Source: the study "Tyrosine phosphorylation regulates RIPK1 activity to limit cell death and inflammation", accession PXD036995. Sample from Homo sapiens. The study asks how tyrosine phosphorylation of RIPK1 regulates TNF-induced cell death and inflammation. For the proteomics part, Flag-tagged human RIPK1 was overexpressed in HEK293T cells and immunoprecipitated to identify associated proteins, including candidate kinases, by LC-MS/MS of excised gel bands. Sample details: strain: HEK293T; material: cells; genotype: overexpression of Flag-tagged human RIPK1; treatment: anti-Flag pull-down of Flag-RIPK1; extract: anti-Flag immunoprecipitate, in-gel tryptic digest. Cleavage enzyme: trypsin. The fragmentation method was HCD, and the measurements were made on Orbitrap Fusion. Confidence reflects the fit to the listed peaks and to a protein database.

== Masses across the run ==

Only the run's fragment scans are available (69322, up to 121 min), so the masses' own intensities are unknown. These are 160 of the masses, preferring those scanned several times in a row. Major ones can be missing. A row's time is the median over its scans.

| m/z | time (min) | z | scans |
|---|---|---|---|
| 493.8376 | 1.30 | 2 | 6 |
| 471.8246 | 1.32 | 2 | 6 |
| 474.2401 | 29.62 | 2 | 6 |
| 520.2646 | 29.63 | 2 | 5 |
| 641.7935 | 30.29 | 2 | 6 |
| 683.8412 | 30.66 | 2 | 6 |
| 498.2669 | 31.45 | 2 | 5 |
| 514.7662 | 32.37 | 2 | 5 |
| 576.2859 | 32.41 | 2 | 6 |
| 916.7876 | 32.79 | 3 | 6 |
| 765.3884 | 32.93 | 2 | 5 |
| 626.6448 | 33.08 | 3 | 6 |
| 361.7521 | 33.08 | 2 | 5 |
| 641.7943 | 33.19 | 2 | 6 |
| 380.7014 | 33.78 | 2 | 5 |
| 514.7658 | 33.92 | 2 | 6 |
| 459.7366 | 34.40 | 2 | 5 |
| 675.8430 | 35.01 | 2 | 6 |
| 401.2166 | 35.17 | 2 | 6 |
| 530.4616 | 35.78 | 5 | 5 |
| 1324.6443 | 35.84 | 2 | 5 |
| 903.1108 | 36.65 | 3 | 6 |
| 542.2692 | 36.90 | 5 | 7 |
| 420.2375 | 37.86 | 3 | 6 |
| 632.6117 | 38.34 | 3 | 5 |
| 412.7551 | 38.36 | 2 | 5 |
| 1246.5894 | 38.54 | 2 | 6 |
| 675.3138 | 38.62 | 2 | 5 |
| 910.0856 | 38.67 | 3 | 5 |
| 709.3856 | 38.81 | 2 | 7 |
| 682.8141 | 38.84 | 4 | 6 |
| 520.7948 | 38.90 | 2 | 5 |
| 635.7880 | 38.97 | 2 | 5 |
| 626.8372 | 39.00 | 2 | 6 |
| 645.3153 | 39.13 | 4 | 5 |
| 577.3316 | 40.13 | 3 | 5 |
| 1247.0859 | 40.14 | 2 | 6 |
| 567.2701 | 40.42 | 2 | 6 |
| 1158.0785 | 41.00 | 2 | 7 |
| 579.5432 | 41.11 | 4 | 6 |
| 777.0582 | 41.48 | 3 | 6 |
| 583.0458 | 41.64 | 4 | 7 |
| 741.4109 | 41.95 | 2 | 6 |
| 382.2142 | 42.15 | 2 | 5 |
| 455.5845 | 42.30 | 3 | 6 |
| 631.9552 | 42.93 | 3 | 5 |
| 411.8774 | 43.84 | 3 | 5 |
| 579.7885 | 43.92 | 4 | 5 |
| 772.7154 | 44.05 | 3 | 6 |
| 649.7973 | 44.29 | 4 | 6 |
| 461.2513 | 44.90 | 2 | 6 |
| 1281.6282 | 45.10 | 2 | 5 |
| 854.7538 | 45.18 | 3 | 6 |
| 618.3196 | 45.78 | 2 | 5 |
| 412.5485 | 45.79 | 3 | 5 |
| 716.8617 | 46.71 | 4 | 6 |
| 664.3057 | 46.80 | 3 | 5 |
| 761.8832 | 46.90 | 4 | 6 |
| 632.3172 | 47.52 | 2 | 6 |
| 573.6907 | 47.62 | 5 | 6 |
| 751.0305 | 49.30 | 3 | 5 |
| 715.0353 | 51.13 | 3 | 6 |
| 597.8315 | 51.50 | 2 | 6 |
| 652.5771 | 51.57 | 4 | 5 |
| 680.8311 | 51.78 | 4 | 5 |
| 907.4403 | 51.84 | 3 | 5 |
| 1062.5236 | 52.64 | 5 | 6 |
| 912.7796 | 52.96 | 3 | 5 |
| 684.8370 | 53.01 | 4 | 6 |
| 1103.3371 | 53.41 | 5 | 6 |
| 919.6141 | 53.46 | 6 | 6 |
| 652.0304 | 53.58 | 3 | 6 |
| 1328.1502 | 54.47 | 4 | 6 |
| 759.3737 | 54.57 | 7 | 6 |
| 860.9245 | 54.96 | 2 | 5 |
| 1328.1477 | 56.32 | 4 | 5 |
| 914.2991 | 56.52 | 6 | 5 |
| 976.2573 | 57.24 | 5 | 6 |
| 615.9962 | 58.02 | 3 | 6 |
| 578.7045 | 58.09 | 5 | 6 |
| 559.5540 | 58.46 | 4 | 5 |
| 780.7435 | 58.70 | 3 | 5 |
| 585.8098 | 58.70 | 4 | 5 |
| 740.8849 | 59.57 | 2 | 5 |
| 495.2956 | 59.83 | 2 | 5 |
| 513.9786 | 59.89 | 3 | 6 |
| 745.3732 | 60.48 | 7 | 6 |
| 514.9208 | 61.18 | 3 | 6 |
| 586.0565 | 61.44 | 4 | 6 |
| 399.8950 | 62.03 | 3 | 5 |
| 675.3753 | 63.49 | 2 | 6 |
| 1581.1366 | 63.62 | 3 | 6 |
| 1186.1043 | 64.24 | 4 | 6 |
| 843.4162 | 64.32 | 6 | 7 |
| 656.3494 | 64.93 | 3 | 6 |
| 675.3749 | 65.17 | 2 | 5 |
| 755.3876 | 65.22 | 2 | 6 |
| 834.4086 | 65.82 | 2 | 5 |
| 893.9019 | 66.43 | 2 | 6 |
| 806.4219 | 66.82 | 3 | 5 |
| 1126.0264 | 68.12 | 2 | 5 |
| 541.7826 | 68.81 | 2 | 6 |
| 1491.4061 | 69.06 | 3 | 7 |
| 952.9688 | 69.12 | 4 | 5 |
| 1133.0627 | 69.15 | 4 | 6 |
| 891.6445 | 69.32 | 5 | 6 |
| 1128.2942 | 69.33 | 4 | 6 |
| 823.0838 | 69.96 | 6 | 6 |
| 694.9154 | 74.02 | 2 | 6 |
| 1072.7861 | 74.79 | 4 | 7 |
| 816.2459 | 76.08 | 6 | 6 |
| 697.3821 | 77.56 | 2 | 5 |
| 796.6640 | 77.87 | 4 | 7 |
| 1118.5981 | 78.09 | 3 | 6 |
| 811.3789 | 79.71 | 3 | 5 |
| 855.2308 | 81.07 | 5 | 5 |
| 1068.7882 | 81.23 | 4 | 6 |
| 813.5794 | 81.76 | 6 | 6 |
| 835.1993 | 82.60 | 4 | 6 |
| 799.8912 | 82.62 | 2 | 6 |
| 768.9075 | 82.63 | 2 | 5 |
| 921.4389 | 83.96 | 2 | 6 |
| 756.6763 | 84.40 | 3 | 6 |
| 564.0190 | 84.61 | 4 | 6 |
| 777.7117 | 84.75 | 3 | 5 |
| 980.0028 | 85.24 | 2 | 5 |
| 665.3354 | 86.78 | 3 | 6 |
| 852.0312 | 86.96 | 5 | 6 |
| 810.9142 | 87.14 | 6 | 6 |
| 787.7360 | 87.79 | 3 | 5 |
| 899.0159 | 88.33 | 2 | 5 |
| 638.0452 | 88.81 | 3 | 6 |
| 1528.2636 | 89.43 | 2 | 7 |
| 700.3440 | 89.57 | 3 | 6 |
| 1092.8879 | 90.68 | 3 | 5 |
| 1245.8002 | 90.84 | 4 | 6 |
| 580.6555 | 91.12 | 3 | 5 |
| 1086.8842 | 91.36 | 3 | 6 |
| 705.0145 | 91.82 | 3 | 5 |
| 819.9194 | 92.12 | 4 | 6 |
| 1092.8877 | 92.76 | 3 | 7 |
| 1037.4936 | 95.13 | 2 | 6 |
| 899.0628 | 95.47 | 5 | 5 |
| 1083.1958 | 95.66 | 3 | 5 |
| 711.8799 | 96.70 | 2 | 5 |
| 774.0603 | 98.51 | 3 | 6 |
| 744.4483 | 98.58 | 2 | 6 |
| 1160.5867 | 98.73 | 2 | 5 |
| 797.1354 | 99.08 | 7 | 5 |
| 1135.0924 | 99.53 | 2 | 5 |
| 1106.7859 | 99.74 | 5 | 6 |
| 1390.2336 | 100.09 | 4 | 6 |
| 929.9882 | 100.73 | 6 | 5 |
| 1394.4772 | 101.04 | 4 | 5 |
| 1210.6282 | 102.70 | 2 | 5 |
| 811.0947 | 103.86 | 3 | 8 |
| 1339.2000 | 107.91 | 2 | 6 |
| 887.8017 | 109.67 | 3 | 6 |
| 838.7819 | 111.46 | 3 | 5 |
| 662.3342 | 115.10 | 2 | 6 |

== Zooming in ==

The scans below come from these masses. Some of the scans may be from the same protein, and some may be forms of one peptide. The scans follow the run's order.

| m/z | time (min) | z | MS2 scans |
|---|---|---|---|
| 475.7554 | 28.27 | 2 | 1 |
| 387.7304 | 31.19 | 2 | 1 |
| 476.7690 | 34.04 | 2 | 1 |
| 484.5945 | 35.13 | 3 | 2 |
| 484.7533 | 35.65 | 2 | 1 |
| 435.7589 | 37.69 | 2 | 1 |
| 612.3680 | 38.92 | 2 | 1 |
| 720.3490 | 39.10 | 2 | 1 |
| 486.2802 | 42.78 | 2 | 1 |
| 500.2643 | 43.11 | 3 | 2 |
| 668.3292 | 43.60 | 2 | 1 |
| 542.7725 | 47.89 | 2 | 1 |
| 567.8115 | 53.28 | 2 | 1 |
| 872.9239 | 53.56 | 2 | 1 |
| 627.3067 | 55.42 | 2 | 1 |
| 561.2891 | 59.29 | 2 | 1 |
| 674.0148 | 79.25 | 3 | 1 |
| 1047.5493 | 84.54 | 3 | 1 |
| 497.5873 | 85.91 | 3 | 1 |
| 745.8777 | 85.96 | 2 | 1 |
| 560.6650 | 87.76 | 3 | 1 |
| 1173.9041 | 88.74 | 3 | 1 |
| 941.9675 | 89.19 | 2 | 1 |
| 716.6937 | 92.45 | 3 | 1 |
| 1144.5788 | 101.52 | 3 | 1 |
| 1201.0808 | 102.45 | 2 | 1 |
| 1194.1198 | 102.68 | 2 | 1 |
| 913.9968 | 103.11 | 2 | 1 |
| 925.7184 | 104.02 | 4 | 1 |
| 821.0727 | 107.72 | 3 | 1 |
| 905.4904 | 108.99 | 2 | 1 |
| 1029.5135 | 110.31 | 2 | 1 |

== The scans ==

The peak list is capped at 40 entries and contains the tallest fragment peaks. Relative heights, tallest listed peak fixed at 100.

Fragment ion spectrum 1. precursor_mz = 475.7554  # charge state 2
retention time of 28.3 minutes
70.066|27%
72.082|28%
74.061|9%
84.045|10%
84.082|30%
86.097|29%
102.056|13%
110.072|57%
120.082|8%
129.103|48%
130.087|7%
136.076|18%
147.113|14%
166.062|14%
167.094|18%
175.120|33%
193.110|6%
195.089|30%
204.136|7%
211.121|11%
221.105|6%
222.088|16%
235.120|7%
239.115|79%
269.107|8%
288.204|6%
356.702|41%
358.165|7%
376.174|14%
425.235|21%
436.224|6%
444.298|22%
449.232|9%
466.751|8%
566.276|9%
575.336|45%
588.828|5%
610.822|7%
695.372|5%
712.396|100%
Assignment: THHMGVIR - 99%
Protein: Iron-sulfur cluster assembly factor IBA57, mitochondrial (IBA57, Q5T440)
Peak labels:
72.082  imm(V)
74.061  a1
86.097  imm(L/I)
110.072  imm(H)
175.120  y1
211.121  a2
221.105  b2-18
239.115  b2
269.107  HM internal
288.204  y2
356.702  y6^2+
358.165  b3-18
376.174  b3
425.235  y7^2+
444.298  y4
466.751  parent-18^2+
575.336  y5
695.372  y6-17
712.396  y6

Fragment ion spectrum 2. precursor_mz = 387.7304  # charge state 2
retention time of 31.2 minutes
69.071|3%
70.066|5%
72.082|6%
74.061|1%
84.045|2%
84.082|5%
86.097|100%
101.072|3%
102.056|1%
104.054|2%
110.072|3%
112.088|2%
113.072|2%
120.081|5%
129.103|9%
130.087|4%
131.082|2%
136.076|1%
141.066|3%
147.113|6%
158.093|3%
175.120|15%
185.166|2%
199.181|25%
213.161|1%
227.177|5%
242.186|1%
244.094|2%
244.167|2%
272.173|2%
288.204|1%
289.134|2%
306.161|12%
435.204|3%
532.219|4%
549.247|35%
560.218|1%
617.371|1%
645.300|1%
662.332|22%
Assignment: ASTGLGIR - 85%
Protein: Cytosolic iron-sulfur assembly component 3 (CIAO3, Q9H6Q4)
Peak labels:
74.061  imm(T)
86.097  imm(L/I)
112.088  imm(R-17)
131.082  a2
141.066  b2-18
158.093  y1-17
175.120  y1
288.204  y2

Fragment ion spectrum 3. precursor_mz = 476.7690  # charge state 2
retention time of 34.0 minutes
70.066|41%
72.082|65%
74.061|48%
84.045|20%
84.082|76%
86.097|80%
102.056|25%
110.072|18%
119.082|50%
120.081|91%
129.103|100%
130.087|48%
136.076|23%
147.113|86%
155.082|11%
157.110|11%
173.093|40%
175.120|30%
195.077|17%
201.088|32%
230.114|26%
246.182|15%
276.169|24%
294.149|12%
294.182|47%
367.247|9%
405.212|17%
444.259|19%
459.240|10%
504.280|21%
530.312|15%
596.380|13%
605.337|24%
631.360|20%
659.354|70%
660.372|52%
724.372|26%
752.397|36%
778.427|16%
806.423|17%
Assignment: RPIYEFK - 99%
Protein: BTB/POZ domain-containing protein KCTD7 (KCTD7, Q96MP8)
Peak labels:
70.066  imm(P)
84.045  imm(E-18)
84.082  imm(K-17)
86.097  imm(L/I)
102.056  imm(E)
120.081  imm(F)
129.103  y1-18
130.087  y1-17
136.076  imm(Y)
147.113  y1
294.182  y2
367.247  b3
405.212  y3-18
530.312  b4
631.360  a5
659.354  b5
778.427  a6
806.423  b6

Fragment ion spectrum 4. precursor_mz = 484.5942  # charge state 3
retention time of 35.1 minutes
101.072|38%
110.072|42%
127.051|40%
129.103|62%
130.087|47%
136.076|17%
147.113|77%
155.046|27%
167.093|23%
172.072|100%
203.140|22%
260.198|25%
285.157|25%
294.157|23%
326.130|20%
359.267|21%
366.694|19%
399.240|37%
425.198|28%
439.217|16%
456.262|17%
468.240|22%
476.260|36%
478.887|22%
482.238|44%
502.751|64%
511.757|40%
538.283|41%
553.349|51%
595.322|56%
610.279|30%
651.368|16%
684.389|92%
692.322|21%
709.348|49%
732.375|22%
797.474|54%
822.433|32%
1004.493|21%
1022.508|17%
Assignment: TKLSPSFGGM[Oxidation]VPSK - 20% or AWLETSEGFAVIK as its M+1 isotope - 20%
Protein: Vascular endothelial growth factor receptor 2 (KDR, P35968), if the peptide is right
Peak labels under the best match:
129.103  y1-18
130.087  y1-17
147.113  y1
502.751  b10-18^2+
511.757  b10^2+
1004.493  b10-18
1022.508  b10

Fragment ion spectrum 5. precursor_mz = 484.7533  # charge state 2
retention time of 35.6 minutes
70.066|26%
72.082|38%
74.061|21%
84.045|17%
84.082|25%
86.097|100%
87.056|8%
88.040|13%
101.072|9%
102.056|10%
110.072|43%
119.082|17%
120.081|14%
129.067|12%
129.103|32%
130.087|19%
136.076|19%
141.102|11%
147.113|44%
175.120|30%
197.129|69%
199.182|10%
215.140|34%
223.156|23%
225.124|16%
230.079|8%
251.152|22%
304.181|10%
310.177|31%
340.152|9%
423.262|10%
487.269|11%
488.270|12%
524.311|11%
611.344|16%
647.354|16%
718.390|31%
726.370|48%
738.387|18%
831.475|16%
Assignment: EIDSTLYK - 98%
Protein: Baculoviral IAP repeat-containing protein 2 (BIRC2, Q13490)
Peak labels:
74.061  imm(T)
84.045  imm(E-18)
84.082  imm(K-17)
86.097  imm(L/I)
88.040  imm(D)
102.056  a1
129.103  y1-18
130.087  y1-17
136.076  imm(Y)
147.113  y1
215.140  a2
225.124  b2-18
310.177  y2
340.152  b3-18
423.262  y3
524.311  y4
611.344  y5
726.370  y6

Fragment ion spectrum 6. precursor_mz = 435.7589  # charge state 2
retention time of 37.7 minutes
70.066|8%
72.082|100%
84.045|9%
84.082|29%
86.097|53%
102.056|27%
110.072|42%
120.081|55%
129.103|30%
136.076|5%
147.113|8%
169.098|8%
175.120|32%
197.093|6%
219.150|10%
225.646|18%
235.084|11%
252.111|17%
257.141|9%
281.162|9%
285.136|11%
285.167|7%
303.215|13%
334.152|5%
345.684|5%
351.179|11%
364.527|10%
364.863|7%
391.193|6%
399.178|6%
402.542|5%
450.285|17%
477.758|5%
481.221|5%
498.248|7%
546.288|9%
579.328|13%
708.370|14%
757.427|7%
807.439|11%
Assignment: none found

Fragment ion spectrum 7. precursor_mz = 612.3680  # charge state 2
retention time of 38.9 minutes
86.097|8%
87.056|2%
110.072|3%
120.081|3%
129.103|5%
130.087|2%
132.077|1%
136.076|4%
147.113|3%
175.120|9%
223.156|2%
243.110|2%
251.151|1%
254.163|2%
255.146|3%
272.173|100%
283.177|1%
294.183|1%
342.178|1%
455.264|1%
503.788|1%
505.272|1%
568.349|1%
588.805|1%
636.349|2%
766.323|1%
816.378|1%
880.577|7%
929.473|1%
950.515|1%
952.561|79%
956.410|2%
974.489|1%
Assignment: AGAAAILIRDPR - 90%
Protein: Iron-sulfur cluster assembly factor IBA57, mitochondrial (IBA57, Q5T440)
Peak labels:
86.097  imm(L/I)
175.120  y1
254.163  y2-18
255.146  y2-17
272.173  y2
342.178  b5
455.264  b6
568.349  b7
952.561  b10

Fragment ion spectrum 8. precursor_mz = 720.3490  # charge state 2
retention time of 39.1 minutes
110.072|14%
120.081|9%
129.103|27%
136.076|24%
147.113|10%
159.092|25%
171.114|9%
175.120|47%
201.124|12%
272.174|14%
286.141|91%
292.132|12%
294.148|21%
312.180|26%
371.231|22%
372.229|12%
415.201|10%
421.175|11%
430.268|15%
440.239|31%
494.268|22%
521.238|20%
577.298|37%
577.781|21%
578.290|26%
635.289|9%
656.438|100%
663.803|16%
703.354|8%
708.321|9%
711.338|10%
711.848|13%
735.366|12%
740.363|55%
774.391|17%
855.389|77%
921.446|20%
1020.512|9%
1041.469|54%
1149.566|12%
Assignment: LGDLWDYHQHR - 99%
Protein: Iron-sulfur cluster assembly factor IBA57, mitochondrial (IBA57, Q5T440)
Peak labels:
110.072  imm(H)
136.076  imm(Y)
159.092  imm(W)
171.114  b2
175.120  y1
286.141  b3
312.180  y2
415.201  DLW internal
440.239  y3
521.238  y7^2+
577.298  y4
577.781  y8^2+
635.289  y9^2+
663.803  y10^2+
711.338  parent-18^2+
740.363  y5
855.389  y6
1041.469  y7

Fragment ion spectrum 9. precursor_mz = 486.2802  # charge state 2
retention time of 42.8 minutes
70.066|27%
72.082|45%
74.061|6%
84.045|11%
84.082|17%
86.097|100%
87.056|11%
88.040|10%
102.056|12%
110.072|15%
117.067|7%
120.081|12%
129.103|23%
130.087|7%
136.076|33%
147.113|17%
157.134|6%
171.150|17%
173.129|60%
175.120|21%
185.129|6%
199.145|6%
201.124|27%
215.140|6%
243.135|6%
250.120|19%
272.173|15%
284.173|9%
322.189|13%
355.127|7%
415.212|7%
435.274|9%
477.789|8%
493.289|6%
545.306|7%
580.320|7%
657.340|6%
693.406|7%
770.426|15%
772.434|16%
Assignment: SILEIMHK as its M+1 isotope - 85%
Peak labels:
84.045  imm(E-18)
84.082  imm(K-17)
86.097  imm(L/I)
102.056  imm(E)
110.072  imm(H)
129.103  y1-18
130.087  y1-17
147.113  y1
173.129  a2
201.124  b2
215.140  LE-28 internal
243.135  LE internal
284.173  y2
415.212  y3
657.340  y5
770.426  y6

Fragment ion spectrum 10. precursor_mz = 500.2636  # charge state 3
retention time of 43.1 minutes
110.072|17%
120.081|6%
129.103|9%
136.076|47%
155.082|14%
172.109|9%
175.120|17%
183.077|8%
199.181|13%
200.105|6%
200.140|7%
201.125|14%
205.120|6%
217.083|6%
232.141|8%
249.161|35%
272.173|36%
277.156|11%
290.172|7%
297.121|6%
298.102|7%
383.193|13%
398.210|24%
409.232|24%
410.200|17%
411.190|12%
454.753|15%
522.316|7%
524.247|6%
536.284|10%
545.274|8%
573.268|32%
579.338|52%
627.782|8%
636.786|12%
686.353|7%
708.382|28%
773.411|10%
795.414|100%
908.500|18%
Assignment: QADLYISEGLHPR - 99%
Protein: T-complex protein 1 subunit zeta (CCT6A, P40227) (or a close relative)
Peak labels:
110.072  imm(H)
136.076  imm(Y)
172.109  a2
175.120  y1
183.077  b2-17
200.105  b2
201.125  IS internal
205.120  y3^2+
217.083  SE internal
249.161  LY-28 internal
272.173  y2
277.156  LY internal
290.172  y5^2+
297.121  b3-18
298.102  b3-17
398.210  y7^2+
409.232  y3
411.190  b4-17
454.753  y8^2+
522.316  y4
536.284  y9^2+
573.268  b5-18
579.338  y5
686.353  b6-18
708.382  y6
795.414  y7
908.500  y8

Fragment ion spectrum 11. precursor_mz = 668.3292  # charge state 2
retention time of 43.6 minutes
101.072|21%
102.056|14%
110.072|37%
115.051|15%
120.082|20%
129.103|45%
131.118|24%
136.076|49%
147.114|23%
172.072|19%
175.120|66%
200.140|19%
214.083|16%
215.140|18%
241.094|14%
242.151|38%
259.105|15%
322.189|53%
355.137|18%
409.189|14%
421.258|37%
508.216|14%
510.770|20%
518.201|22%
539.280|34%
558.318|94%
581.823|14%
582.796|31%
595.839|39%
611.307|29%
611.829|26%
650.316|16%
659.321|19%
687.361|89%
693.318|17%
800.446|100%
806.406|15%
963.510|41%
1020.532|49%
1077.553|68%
Assignment: GGGSGGYLEHVFR - 99%
Protein: Cytosolic iron-sulfur assembly component 3 (CIAO3, Q9H6Q4)
Peak labels:
102.056  imm(E)
110.072  imm(H)
115.051  b2
120.082  imm(F)
136.076  imm(Y)
172.072  b3
175.120  y1
241.094  b4-18
259.105  b4
322.189  y2
355.137  b6-18
421.258  y3
510.770  y8^2+
518.201  b7-18
539.280  y9^2+
558.318  y4
582.796  y10^2+
611.307  y11^2+
659.321  parent-18^2+
687.361  y5
800.446  y6
963.510  y7
1020.532  y8
1077.553  y9

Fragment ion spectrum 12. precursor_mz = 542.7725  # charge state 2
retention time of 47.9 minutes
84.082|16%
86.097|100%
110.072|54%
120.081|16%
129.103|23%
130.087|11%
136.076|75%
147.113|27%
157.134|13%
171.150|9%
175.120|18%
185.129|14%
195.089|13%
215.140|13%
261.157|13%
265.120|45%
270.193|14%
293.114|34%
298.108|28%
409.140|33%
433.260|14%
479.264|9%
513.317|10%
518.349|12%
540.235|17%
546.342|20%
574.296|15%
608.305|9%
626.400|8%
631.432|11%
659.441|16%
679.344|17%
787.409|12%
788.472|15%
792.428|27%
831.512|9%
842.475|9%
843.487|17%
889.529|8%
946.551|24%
Assignment: YELAEAFNK - 99%
Protein: E3 ubiquitin-protein ligase UBR1 (UBR1, Q8IWV7)
Peak labels:
84.082  imm(K-17)
86.097  imm(L/I)
120.081  imm(F)
129.103  y1-18
130.087  y1-17
136.076  imm(Y)
147.113  y1
157.134  LA-28 internal
185.129  LA internal
261.157  y2
265.120  a2
293.114  b2
479.264  y4
608.305  y5
679.344  y6
792.428  y7

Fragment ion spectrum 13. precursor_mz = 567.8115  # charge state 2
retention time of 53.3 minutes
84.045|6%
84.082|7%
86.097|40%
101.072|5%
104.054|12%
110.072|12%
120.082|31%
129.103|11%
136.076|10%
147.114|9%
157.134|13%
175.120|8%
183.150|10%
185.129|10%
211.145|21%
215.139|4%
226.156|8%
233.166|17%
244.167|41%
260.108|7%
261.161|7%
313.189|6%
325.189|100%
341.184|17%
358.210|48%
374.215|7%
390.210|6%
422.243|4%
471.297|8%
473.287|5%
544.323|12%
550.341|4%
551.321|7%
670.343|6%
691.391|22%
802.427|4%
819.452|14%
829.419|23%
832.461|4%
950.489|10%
Assignment: ALMQFAVAQR - 99%
Protein: E3 ubiquitin-protein ligase UBR1 (UBR1, Q8IWV7)
Peak labels:
84.045  imm(Q-17)
86.097  imm(L/I)
101.072  imm(Q)
104.054  imm(M)
120.082  imm(F)
157.134  a2
175.120  y1
185.129  b2
374.215  y3
473.287  y4
544.323  y5
691.391  y6
802.427  y7-17
819.452  y7
950.489  y8

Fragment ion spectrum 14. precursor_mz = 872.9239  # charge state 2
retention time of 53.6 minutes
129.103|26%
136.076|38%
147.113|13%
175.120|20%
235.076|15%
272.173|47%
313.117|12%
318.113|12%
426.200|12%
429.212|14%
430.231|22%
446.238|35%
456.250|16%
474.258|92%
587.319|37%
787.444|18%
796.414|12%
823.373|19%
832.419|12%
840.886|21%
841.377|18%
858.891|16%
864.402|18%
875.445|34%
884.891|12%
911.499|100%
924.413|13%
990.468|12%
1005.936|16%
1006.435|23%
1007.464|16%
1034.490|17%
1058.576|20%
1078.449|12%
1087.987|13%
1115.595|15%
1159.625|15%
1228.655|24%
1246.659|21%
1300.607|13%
Assignment: M[Oxidation]STYSTFPAGVPVSER - 90%
Protein: Baculoviral IAP repeat-containing protein 2 (BIRC2, Q13490) (or a close relative)
Peak labels:
136.076  imm(Y)
175.120  y1
235.076  b2
318.113  b3-18
456.250  y9^2+
587.319  y5
864.402  parent-17^2+
911.499  y9
1058.576  y10
1159.625  y11
1228.655  y12-18
1246.659  y12

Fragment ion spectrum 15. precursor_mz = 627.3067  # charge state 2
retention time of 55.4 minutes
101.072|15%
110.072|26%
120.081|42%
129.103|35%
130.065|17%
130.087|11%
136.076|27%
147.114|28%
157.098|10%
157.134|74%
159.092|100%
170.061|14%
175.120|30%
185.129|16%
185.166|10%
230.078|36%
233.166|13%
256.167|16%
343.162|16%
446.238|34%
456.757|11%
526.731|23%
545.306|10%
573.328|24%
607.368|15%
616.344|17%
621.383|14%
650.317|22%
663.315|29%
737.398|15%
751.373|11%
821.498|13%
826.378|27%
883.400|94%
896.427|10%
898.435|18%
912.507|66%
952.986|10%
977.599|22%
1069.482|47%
Assignment: AIWGYC[Carbamidomethyl]DQLK - 99%
Protein: Importin-9 (IPO9, Q96P70)
Peak labels:
101.072  imm(Q)
129.103  y1-18
130.087  y1-17
136.076  imm(Y)
147.114  y1
157.134  a2
159.092  imm(W)
185.129  b2
526.731  y8-17^2+
663.315  y5
826.378  y6
883.400  y7
1069.482  y8

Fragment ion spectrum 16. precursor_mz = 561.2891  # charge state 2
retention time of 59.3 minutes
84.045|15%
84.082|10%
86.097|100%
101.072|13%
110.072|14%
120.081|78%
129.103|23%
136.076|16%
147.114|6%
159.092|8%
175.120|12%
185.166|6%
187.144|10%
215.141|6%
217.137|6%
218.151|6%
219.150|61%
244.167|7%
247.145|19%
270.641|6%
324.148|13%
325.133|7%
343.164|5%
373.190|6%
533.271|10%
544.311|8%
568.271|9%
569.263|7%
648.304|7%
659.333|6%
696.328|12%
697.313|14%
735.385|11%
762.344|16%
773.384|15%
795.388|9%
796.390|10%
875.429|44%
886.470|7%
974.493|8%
Assignment: FVLNDWEAK - 99%
Protein: Proto-oncogene c-Rel (REL, Q04864)
Peak labels:
84.045  imm(E-18)
84.082  imm(K-17)
86.097  imm(L/I)
120.081  imm(F)
129.103  y1-18
147.114  y1
159.092  imm(W)
218.151  y2
219.150  a2
247.145  b2
343.164  LND internal
533.271  y4
648.304  y5
762.344  y6
875.429  y7
974.493  y8

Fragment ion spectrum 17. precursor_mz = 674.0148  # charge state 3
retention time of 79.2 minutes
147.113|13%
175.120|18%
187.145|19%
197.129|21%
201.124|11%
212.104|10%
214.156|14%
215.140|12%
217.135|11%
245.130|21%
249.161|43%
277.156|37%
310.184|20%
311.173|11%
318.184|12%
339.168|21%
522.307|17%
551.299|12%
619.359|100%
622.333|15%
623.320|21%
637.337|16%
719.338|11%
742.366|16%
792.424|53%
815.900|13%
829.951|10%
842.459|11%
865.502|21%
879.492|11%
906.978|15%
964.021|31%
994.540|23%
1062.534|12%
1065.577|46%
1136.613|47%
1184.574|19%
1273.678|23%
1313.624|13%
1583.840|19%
Assignment: LYLFGLESAEQAHEWVK - 90%
Protein: Arf-GAP with Rho-GAP domain, ANK repeat and PH domain-containing protein 1 (ARAP1, Q96P48)
Peak labels:
147.113  y1
249.161  a2
277.156  b2
318.184  LFG internal
742.366  y13^2+
815.900  y14^2+
1184.574  y10
1313.624  y11

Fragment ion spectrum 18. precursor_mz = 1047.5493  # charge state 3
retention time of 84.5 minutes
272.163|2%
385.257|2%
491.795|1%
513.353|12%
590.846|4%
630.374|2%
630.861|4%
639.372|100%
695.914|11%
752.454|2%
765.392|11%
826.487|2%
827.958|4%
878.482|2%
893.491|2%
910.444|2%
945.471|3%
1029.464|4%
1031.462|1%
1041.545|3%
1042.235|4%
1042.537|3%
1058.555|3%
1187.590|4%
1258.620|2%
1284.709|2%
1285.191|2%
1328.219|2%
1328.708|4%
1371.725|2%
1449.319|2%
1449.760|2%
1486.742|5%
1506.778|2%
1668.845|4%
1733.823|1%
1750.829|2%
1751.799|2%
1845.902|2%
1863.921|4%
Assignment: KDGNASGTTLLEALDC[Trioxidation]ILPPTRPTDKPLR - 90%
Protein: Elongation factor 1-alpha 1 (EEF1A1, P68104) (or a close relative)
Peak labels:
385.257  y3
491.795  y8^2+
513.353  y4
590.846  y10^2+
630.374  y11-18^2+
630.861  y11-17^2+
639.372  y11^2+
695.914  y12^2+
752.454  y13^2+
826.487  y7
827.958  y14^2+
945.471  b10
1041.545  parent-18^3+
1058.555  b11
1187.590  b12
1258.620  b13
1284.709  y23^2+
1328.219  y24^2+
1371.725  b14
1486.742  b15
1506.778  y28^2+
1733.823  b17-17
1750.829  b17
1845.902  b18-18
1863.921  b18

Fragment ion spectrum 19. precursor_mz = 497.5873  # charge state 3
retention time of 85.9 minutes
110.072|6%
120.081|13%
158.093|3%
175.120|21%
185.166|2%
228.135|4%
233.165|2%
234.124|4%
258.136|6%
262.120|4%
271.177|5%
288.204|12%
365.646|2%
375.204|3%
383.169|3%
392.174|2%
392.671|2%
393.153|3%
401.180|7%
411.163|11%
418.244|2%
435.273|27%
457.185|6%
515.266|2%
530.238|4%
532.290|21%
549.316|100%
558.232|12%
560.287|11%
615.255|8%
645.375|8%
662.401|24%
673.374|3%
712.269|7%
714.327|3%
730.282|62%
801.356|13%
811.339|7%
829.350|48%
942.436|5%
Assignment: DGTHFGDVLNFLR - 99%
Protein: BTB/POZ domain-containing protein KCTD7 (KCTD7, Q96MP8)
Peak labels:
110.072  imm(H)
120.081  imm(F)
158.093  y1-17
175.120  y1
228.135  LN internal
234.124  NF-28 internal
262.120  NF internal
271.177  y2-17
288.204  y2
365.646  b7^2+
375.204  LNF internal
383.169  a4
393.153  b4-18
411.163  b4
418.244  y3-17
435.273  y3
457.185  HFGD internal
530.238  a5
532.290  y4-17
549.316  y4
558.232  b5
615.255  b6
645.375  y5-17
662.401  y5
712.269  b7-18
730.282  b7
801.356  a8
811.339  b8-18
829.350  b8
942.436  b9

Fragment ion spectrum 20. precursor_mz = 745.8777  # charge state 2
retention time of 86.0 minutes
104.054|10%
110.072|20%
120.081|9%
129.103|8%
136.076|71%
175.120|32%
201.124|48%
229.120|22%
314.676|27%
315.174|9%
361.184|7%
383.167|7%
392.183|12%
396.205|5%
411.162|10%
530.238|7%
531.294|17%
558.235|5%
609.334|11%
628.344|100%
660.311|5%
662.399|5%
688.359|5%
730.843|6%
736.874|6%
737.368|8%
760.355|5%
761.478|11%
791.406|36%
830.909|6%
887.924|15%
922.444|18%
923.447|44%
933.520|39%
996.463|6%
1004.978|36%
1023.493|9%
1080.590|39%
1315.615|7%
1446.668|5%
The same neutral mass as scan 19, in a different charge state and at about the same time. Recurring here: scan 19's b4, b5, y1 and y5.
Assignment: DGTHFGDVLNFLR - 99%
Protein: BTB/POZ domain-containing protein KCTD7 (KCTD7, Q96MP8)
Peak labels:
110.072  imm(H)
120.081  imm(F)
175.120  y1
383.167  a4
411.162  b4
530.238  a5
558.235  b5
609.334  y10^2+
662.399  y5
688.359  y12^2+
736.874  parent-18^2+
737.368  parent-17^2+
761.478  y6
933.520  y8
1080.590  y9

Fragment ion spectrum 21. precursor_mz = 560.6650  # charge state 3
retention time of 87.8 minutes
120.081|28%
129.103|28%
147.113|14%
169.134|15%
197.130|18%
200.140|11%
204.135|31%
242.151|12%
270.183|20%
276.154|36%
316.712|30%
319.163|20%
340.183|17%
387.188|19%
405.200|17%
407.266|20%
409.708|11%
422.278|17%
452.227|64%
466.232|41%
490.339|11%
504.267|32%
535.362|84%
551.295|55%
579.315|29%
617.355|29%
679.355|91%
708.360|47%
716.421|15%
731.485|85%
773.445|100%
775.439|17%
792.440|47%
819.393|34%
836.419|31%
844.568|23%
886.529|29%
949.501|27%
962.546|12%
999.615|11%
Assignment: KPPVIPVLQEIFDGK - 99%
Protein: Terminal uridylyltransferase 4 (TUT4, Q5TAX3)
Peak labels:
120.081  imm(F)
129.103  y1-18
147.113  y1
169.134  PV-28 internal
197.130  PV internal
204.135  y2
242.151  LQ internal
316.712  b6^2+
319.163  y3
407.266  PPVI internal
409.708  y7-18^2+
422.278  b4
466.232  y4
535.362  b5
579.315  y5
708.360  y6
731.485  b7
819.393  y7-17
836.419  y7
844.568  b8
949.501  y8

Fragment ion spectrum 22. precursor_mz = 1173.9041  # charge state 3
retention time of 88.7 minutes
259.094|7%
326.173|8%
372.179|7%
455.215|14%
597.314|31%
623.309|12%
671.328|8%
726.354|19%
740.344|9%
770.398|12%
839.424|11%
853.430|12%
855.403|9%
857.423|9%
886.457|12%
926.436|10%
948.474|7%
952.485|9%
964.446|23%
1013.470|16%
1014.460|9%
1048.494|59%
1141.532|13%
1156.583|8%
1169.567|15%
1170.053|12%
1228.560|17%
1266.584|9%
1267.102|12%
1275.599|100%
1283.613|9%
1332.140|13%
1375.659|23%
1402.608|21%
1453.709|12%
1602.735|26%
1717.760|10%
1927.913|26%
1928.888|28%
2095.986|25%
Assignment: LLEEEGVSLPDLEPAPLDSLC[Propionamide]SGASAEEPTSHR - 90%
Protein: Cytosolic iron-sulfur assembly component 3 (CIAO3, Q9H6Q4)
Peak labels:
259.094  EE internal
326.173  LPD internal
372.179  LEE internal
455.215  y8-17^2+
597.314  y5
623.309  PDLEPA internal
671.328  b6
726.354  y6
770.398  b7
839.424  b8-18
855.403  y7
857.423  b8
926.436  y8
964.446  y18^2+
1013.470  y9
1048.494  y20^2+
1141.532  y11
1169.567  y22^2+
1228.560  y12
1266.584  y24-18^2+
1267.102  y24-17^2+
1275.599  y24^2+
1332.140  y25^2+
1375.659  y26^2+
1402.608  y13
1453.709  y28^2+
1602.735  y15
1717.760  y16
1927.913  y18
2095.986  y20

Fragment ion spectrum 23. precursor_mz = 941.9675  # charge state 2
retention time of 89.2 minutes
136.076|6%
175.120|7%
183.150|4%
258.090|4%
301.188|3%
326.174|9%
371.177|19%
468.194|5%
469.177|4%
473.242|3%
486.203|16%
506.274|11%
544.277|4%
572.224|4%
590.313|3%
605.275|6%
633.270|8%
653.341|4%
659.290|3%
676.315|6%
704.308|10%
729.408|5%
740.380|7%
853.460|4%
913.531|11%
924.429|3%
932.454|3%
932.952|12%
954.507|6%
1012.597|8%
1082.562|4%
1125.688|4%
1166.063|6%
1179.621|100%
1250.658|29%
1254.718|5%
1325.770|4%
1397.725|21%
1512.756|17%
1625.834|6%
Assignment: C[Carbamidomethyl]PLDFAPQTLSFPYAR - 99%
Protein: Uncharacterized protein C15orf39 (C15orf39, Q6ZRI6)
Peak labels:
136.076  imm(Y)
175.120  y1
258.090  b2
326.174  PLD internal
371.177  b3
468.194  b4-18
473.242  PLDF internal
486.203  b4
506.274  y4
544.277  PLDFA internal
590.313  y10^2+
605.275  a5
633.270  b5
653.341  y5
676.315  a6
704.308  b6
740.380  y6
853.460  y7
932.952  parent-18^2+
954.507  y8
1082.562  y9
1179.621  y10
1250.658  y11
1397.725  y12
1512.756  y13
1625.834  y14

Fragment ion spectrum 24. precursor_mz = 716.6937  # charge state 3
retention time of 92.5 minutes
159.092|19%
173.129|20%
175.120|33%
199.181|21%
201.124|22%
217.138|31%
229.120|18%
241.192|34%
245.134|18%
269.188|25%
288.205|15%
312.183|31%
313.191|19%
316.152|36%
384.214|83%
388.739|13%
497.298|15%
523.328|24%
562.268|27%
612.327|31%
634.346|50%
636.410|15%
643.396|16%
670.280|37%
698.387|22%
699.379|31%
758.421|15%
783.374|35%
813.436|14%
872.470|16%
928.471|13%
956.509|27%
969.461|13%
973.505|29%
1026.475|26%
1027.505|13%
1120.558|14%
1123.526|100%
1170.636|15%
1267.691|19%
Assignment: QALPLLASAC[Carbamidomethyl]PGWIC[Carbamidomethyl]YAEK - 90%
Protein: Cytosolic iron-sulfur assembly component 3 (CIAO3, Q9H6Q4)
Peak labels:
159.092  imm(W)
313.191  b3
523.328  b5
562.268  y9^2+
636.410  b6
670.280  y5
783.374  y6
969.461  y7
1026.475  y8
1123.526  y9

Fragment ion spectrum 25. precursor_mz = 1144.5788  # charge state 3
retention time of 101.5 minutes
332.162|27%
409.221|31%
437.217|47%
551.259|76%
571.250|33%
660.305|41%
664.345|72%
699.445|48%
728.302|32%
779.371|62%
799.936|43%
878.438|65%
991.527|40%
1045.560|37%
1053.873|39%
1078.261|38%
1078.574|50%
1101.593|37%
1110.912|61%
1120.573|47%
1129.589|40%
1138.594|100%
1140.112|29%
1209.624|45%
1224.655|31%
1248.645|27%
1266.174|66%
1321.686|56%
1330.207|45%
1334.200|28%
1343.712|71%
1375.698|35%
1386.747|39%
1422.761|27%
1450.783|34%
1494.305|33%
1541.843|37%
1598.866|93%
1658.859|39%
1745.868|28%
Assignment: [Acetyl]-ASPFSGALQLTDLDDFIGPSQEC[Carbamidomethyl]IKPVKVEK - 90%
Protein: Cytosolic iron-sulfur assembly component 3 (CIAO3, Q9H6Q4)
Peak labels:
332.162  SPF internal
571.250  b6-18
660.305  b7
699.445  y6
799.936  y14^2+
1101.593  y19^2+
1138.594  parent-18^3+
1209.624  y21^2+
1266.174  y22^2+
1321.686  y23-17^2+
1330.207  y23^2+
1343.712  b13
1386.747  y24^2+
1450.783  y26^2+
1494.305  y27^2+
1541.843  y13
1598.866  y14

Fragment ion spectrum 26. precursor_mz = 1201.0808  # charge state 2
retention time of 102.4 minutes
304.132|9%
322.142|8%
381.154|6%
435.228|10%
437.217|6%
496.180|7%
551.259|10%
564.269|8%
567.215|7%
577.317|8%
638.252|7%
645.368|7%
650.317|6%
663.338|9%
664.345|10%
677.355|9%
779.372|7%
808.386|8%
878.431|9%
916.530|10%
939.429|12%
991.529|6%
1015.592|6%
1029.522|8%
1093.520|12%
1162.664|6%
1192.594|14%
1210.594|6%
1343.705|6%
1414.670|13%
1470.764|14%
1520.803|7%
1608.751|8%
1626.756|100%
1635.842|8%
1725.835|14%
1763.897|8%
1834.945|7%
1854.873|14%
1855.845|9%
Assignment: DGHADAAQDTEQFVATVLQAASR - 90%
Protein: Integrator complex assembly factor BRAT1 (BRAT1, Q6PJG6)
Peak labels:
381.154  b4
496.180  b5
567.215  b6
638.252  b7
645.368  y6
916.530  y9
1015.592  y10
1162.664  y11
1520.803  y14
1635.842  y15
1763.897  y16
1834.945  y17

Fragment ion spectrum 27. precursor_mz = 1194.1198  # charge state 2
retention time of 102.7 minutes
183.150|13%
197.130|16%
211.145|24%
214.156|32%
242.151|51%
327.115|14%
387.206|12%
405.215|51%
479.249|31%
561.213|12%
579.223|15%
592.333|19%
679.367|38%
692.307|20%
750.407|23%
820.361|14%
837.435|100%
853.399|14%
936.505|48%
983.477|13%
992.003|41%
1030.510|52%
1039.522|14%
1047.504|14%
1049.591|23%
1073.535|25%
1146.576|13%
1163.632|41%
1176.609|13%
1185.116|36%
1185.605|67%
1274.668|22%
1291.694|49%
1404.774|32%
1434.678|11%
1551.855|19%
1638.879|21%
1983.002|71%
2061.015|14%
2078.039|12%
Assignment: QLYPSC[Carbamidomethyl]SFIQNLVSASLGSTSK - 90%
Protein: Baculoviral IAP repeat-containing protein 2 (BIRC2, Q13490)
Peak labels:
214.156  a2
242.151  b2
387.206  b3-18
405.215  b3
479.249  y5
579.223  PSC[Carbamidomethyl]SF internal
592.333  y6
679.367  y7
692.307  PSC[Carbamidomethyl]SFI internal
750.407  y8
837.435  y9
936.505  y10
992.003  y19^2+
1049.591  y11
1073.535  y20^2+
1163.632  y12
1274.668  y13-17
1291.694  y13
1404.774  y14
1434.678  b12-17
1551.855  y15
1638.879  y16
1983.002  y19

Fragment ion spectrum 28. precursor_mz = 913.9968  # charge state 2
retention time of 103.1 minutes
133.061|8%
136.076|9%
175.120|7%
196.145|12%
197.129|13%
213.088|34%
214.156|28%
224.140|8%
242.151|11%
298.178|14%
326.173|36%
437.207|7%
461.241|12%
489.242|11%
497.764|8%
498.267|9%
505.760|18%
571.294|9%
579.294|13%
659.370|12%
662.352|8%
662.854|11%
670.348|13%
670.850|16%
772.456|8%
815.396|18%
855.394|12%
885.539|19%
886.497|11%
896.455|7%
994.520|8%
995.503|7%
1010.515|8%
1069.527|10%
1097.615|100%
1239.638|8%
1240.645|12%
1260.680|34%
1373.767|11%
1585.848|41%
Assignment: QLPDIYPDLLGLQWR - 99%
Protein: Uncharacterized protein C15orf39 (C15orf39, Q6ZRI6)
Peak labels:
136.076  imm(Y)
175.120  y1
213.088  PD internal
214.156  a2
224.140  b2-18
242.151  b2
326.173  LPD internal
437.207  b4-17
659.370  y5
772.456  y6
885.539  y7
1097.615  y9
1260.680  y10
1373.767  y11
1585.848  y13

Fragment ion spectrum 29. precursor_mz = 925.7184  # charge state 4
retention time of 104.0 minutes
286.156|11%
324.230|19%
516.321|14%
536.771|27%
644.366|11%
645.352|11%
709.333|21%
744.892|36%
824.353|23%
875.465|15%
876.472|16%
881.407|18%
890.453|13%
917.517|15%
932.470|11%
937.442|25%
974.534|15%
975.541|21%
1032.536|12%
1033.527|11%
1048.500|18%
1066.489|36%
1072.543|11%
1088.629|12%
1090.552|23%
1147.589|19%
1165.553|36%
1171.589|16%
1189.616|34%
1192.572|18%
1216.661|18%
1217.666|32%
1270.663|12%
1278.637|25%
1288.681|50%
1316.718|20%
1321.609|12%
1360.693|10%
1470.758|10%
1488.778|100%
Assignment: TLYDVILYGLQEHSEVSGFLLEC[Carbamidomethyl]DSSVQGALQK as its M+1 isotope - 60%
Protein: Iron-sulfur cluster assembly factor IBA57, mitochondrial (IBA57, Q5T440), if the peptide is right
Peak labels:
516.321  y5
644.366  y6
709.333  y13-17^2+
917.517  y9
1032.536  y10
1189.616  b21^2+
1192.572  y11
1321.609  y12

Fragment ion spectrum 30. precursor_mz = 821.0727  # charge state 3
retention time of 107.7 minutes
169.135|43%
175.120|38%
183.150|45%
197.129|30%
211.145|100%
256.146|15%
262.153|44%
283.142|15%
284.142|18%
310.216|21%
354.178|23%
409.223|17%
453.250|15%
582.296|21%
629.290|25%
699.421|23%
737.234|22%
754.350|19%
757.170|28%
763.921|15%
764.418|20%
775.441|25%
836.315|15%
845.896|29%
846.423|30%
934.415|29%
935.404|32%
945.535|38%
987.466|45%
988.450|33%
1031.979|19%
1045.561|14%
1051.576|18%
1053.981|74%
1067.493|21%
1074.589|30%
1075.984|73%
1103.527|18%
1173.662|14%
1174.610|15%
Assignment: NAIDDGC[Trioxidation]VVPGAGAVEVAMAEALIK - 35%
Protein: T-complex protein 1 subunit zeta (CCT6A, P40227), if the peptide is right
Peak labels:
737.234  b7
763.921  y16^2+
764.418  y16^2+ 13C
775.441  y7
836.315  b8
945.535  y9
1074.589  y10
1173.662  y11

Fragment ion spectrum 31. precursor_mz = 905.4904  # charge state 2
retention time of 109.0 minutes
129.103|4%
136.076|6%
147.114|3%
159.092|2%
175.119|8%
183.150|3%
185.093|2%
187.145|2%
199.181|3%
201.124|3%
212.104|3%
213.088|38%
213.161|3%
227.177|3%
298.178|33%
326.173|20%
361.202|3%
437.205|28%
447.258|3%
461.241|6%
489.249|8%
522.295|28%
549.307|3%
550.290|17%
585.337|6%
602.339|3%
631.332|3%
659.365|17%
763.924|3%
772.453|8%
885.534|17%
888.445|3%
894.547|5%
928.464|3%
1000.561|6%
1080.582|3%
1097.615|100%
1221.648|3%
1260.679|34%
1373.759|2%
Against scan 28, the neutral mass is about 17.01 Da lighter. Recurring here: scan 28's y1, y5, y6, y7, y9, y10 and y11.
Assignment: [Gln->pyro-Glu]-QLPDIYPDLLGLQWR - 99%
Protein: Uncharacterized protein C15orf39 (C15orf39, Q6ZRI6)
Peak labels:
136.076  imm(Y)
159.092  imm(W)
175.119  y1
185.093  PD-28 internal
199.181  LL-28 internal
213.088  PD internal
227.177  LL internal
326.173  LPD internal
361.202  y2
437.205  b4
522.295  a5
549.307  y9^2+
550.290  b5
602.339  y4
659.365  y5
772.453  y6
885.534  y7
1000.561  y8
1080.582  y9-17
1097.615  y9
1260.679  y10
1373.759  y11

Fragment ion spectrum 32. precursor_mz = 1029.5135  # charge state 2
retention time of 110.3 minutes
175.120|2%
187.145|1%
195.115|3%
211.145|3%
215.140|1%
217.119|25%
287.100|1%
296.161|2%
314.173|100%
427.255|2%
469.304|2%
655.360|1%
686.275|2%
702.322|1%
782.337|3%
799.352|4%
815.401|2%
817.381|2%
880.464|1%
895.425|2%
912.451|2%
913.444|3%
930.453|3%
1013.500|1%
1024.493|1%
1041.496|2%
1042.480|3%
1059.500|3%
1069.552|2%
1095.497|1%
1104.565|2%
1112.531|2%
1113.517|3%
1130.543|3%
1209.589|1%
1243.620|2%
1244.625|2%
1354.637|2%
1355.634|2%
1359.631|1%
Assignment: DGNASGTTLLEALDC[Carbamidomethyl]ILPPT - 90%
Protein: Elongation factor 1-alpha 1 (EEF1A1, P68104) (or a close relative)
Peak labels:
187.145  TL-28 internal
195.115  PP internal
211.145  LP internal
215.140  TL internal
217.119  y2
287.100  b3
296.161  y3-18
314.173  y3
427.255  y4
686.275  b8-18
815.401  y7
912.451  b10-18
930.453  b10
1041.496  b11-18
1042.480  b11-17
1059.500  b11
1112.531  b12-18
1113.517  b12-17
1130.543  b12
1243.620  b13
1244.625  b13 13C

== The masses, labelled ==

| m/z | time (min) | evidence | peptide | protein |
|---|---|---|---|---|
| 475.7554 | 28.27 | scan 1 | THHMGVIR | IBA57 |
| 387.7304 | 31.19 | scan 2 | ASTGLGIR | CIAO3 |
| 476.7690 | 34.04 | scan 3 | RPIYEFK | KCTD7 |
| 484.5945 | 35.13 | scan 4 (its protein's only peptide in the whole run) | TKLSPSFGGM[Oxidation]VPSK (only a guess) | KDR, if the peptide is right (rests on one peptide) |
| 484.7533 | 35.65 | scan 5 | EIDSTLYK | BIRC2 |
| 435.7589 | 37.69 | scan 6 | unknown | - |
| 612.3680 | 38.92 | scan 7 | AGAAAILIRDPR | IBA57 |
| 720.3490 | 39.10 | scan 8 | LGDLWDYHQHR | IBA57 |
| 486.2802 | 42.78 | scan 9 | SILEIMHK as its M+1 isotope | - |
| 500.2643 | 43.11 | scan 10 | QADLYISEGLHPR | CCT6A (or a close relative) |
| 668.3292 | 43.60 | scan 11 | GGGSGGYLEHVFR | CIAO3 |
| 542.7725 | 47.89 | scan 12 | YELAEAFNK | UBR1 |
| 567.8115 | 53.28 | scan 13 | ALMQFAVAQR | UBR1 |
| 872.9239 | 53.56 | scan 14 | M[Oxidation]STYSTFPAGVPVSER | BIRC2 (or a close relative) |
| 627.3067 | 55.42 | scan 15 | AIWGYC[Carbamidomethyl]DQLK | IPO9 |
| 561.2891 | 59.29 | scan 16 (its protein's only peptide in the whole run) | FVLNDWEAK | REL (rests on one peptide) |
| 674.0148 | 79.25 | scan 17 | LYLFGLESAEQAHEWVK | ARAP1 |
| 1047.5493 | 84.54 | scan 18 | KDGNASGTTLLEALDC[Trioxidation]ILPPTRPTDKPLR | EEF1A1 (or a close relative) |
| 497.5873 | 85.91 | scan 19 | DGTHFGDVLNFLR | KCTD7 |
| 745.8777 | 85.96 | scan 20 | DGTHFGDVLNFLR | KCTD7 |
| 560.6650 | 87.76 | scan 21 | KPPVIPVLQEIFDGK | TUT4 |
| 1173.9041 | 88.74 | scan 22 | LLEEEGVSLPDLEPAPLDSLC[Propionamide]SGASAEEPTSHR | CIAO3 |
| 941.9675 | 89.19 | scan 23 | C[Carbamidomethyl]PLDFAPQTLSFPYAR | C15orf39 |
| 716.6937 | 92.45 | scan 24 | QALPLLASAC[Carbamidomethyl]PGWIC[Carbamidomethyl]YAEK | CIAO3 |
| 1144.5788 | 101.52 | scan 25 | [Acetyl]-ASPFSGALQLTDLDDFIGPSQEC[Carbamidomethyl]IKPVKVEK | CIAO3 |
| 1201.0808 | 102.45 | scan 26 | DGHADAAQDTEQFVATVLQAASR | BRAT1 |
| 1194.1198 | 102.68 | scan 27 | QLYPSC[Carbamidomethyl]SFIQNLVSASLGSTSK | BIRC2 |
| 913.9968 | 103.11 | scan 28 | QLPDIYPDLLGLQWR | C15orf39 |
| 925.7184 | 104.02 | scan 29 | TLYDVILYGLQEHSEVSGFLLEC[Carbamidomethyl]DSSVQGALQK as its M+1 isotope (uncertain) | IBA57, if the peptide is right |
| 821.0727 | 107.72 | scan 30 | NAIDDGC[Trioxidation]VVPGAGAVEVAMAEALIK (only a guess) | CCT6A, if the peptide is right |
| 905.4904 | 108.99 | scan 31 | [Gln->pyro-Glu]-QLPDIYPDLLGLQWR | C15orf39 |
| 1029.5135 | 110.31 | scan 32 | DGNASGTTLLEALDC[Carbamidomethyl]ILPPT | EEF1A1 (or a close relative) |

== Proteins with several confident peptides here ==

- Scans 1, 7 and 8: 3 peptides of Iron-sulfur cluster assembly factor IBA57, mitochondrial (IBA57, Q5T440). These scans cover residues 179-190, 213-223 and 269-276 of its 356 residues. Scan 29 may belong here too.
- Scans 2, 11, 22, 24 and 25: 5 peptides of Cytosolic iron-sulfur assembly component 3 (CIAO3, Q9H6Q4). These scans cover residues 2-32, 181-199, 280-325 and 468-475 of its 476 residues.
- Scans 3, 19 and 20: 2 peptides of BTB/POZ domain-containing protein KCTD7 (KCTD7, Q96MP8). These scans cover residues 100-112 and 279-285 of its 289 residues.
- Scans 5, 14 and 27: 3 peptides of Baculoviral IAP repeat-containing protein 2 (BIRC2, Q13490). These scans cover residues 50-65, 105-126 and 530-537 of its 618 residues. 1 of the peptides could also come from a close relative.
- Scans 12 and 13: 2 peptides of E3 ubiquitin-protein ligase UBR1 (UBR1, Q8IWV7). These scans cover residues 715-723 and 1357-1366 of its 1749 residues.
- Scans 18 and 32: 2 peptides of Elongation factor 1-alpha 1 (EEF1A1, P68104). These scans cover residues 219-247 of its 462 residues. Each could also come from a close relative.
- Scans 23, 28 and 31: 2 peptides of Uncharacterized protein C15orf39 (C15orf39, Q6ZRI6). These scans cover residues 367-382 and 904-918 of its 1047 residues.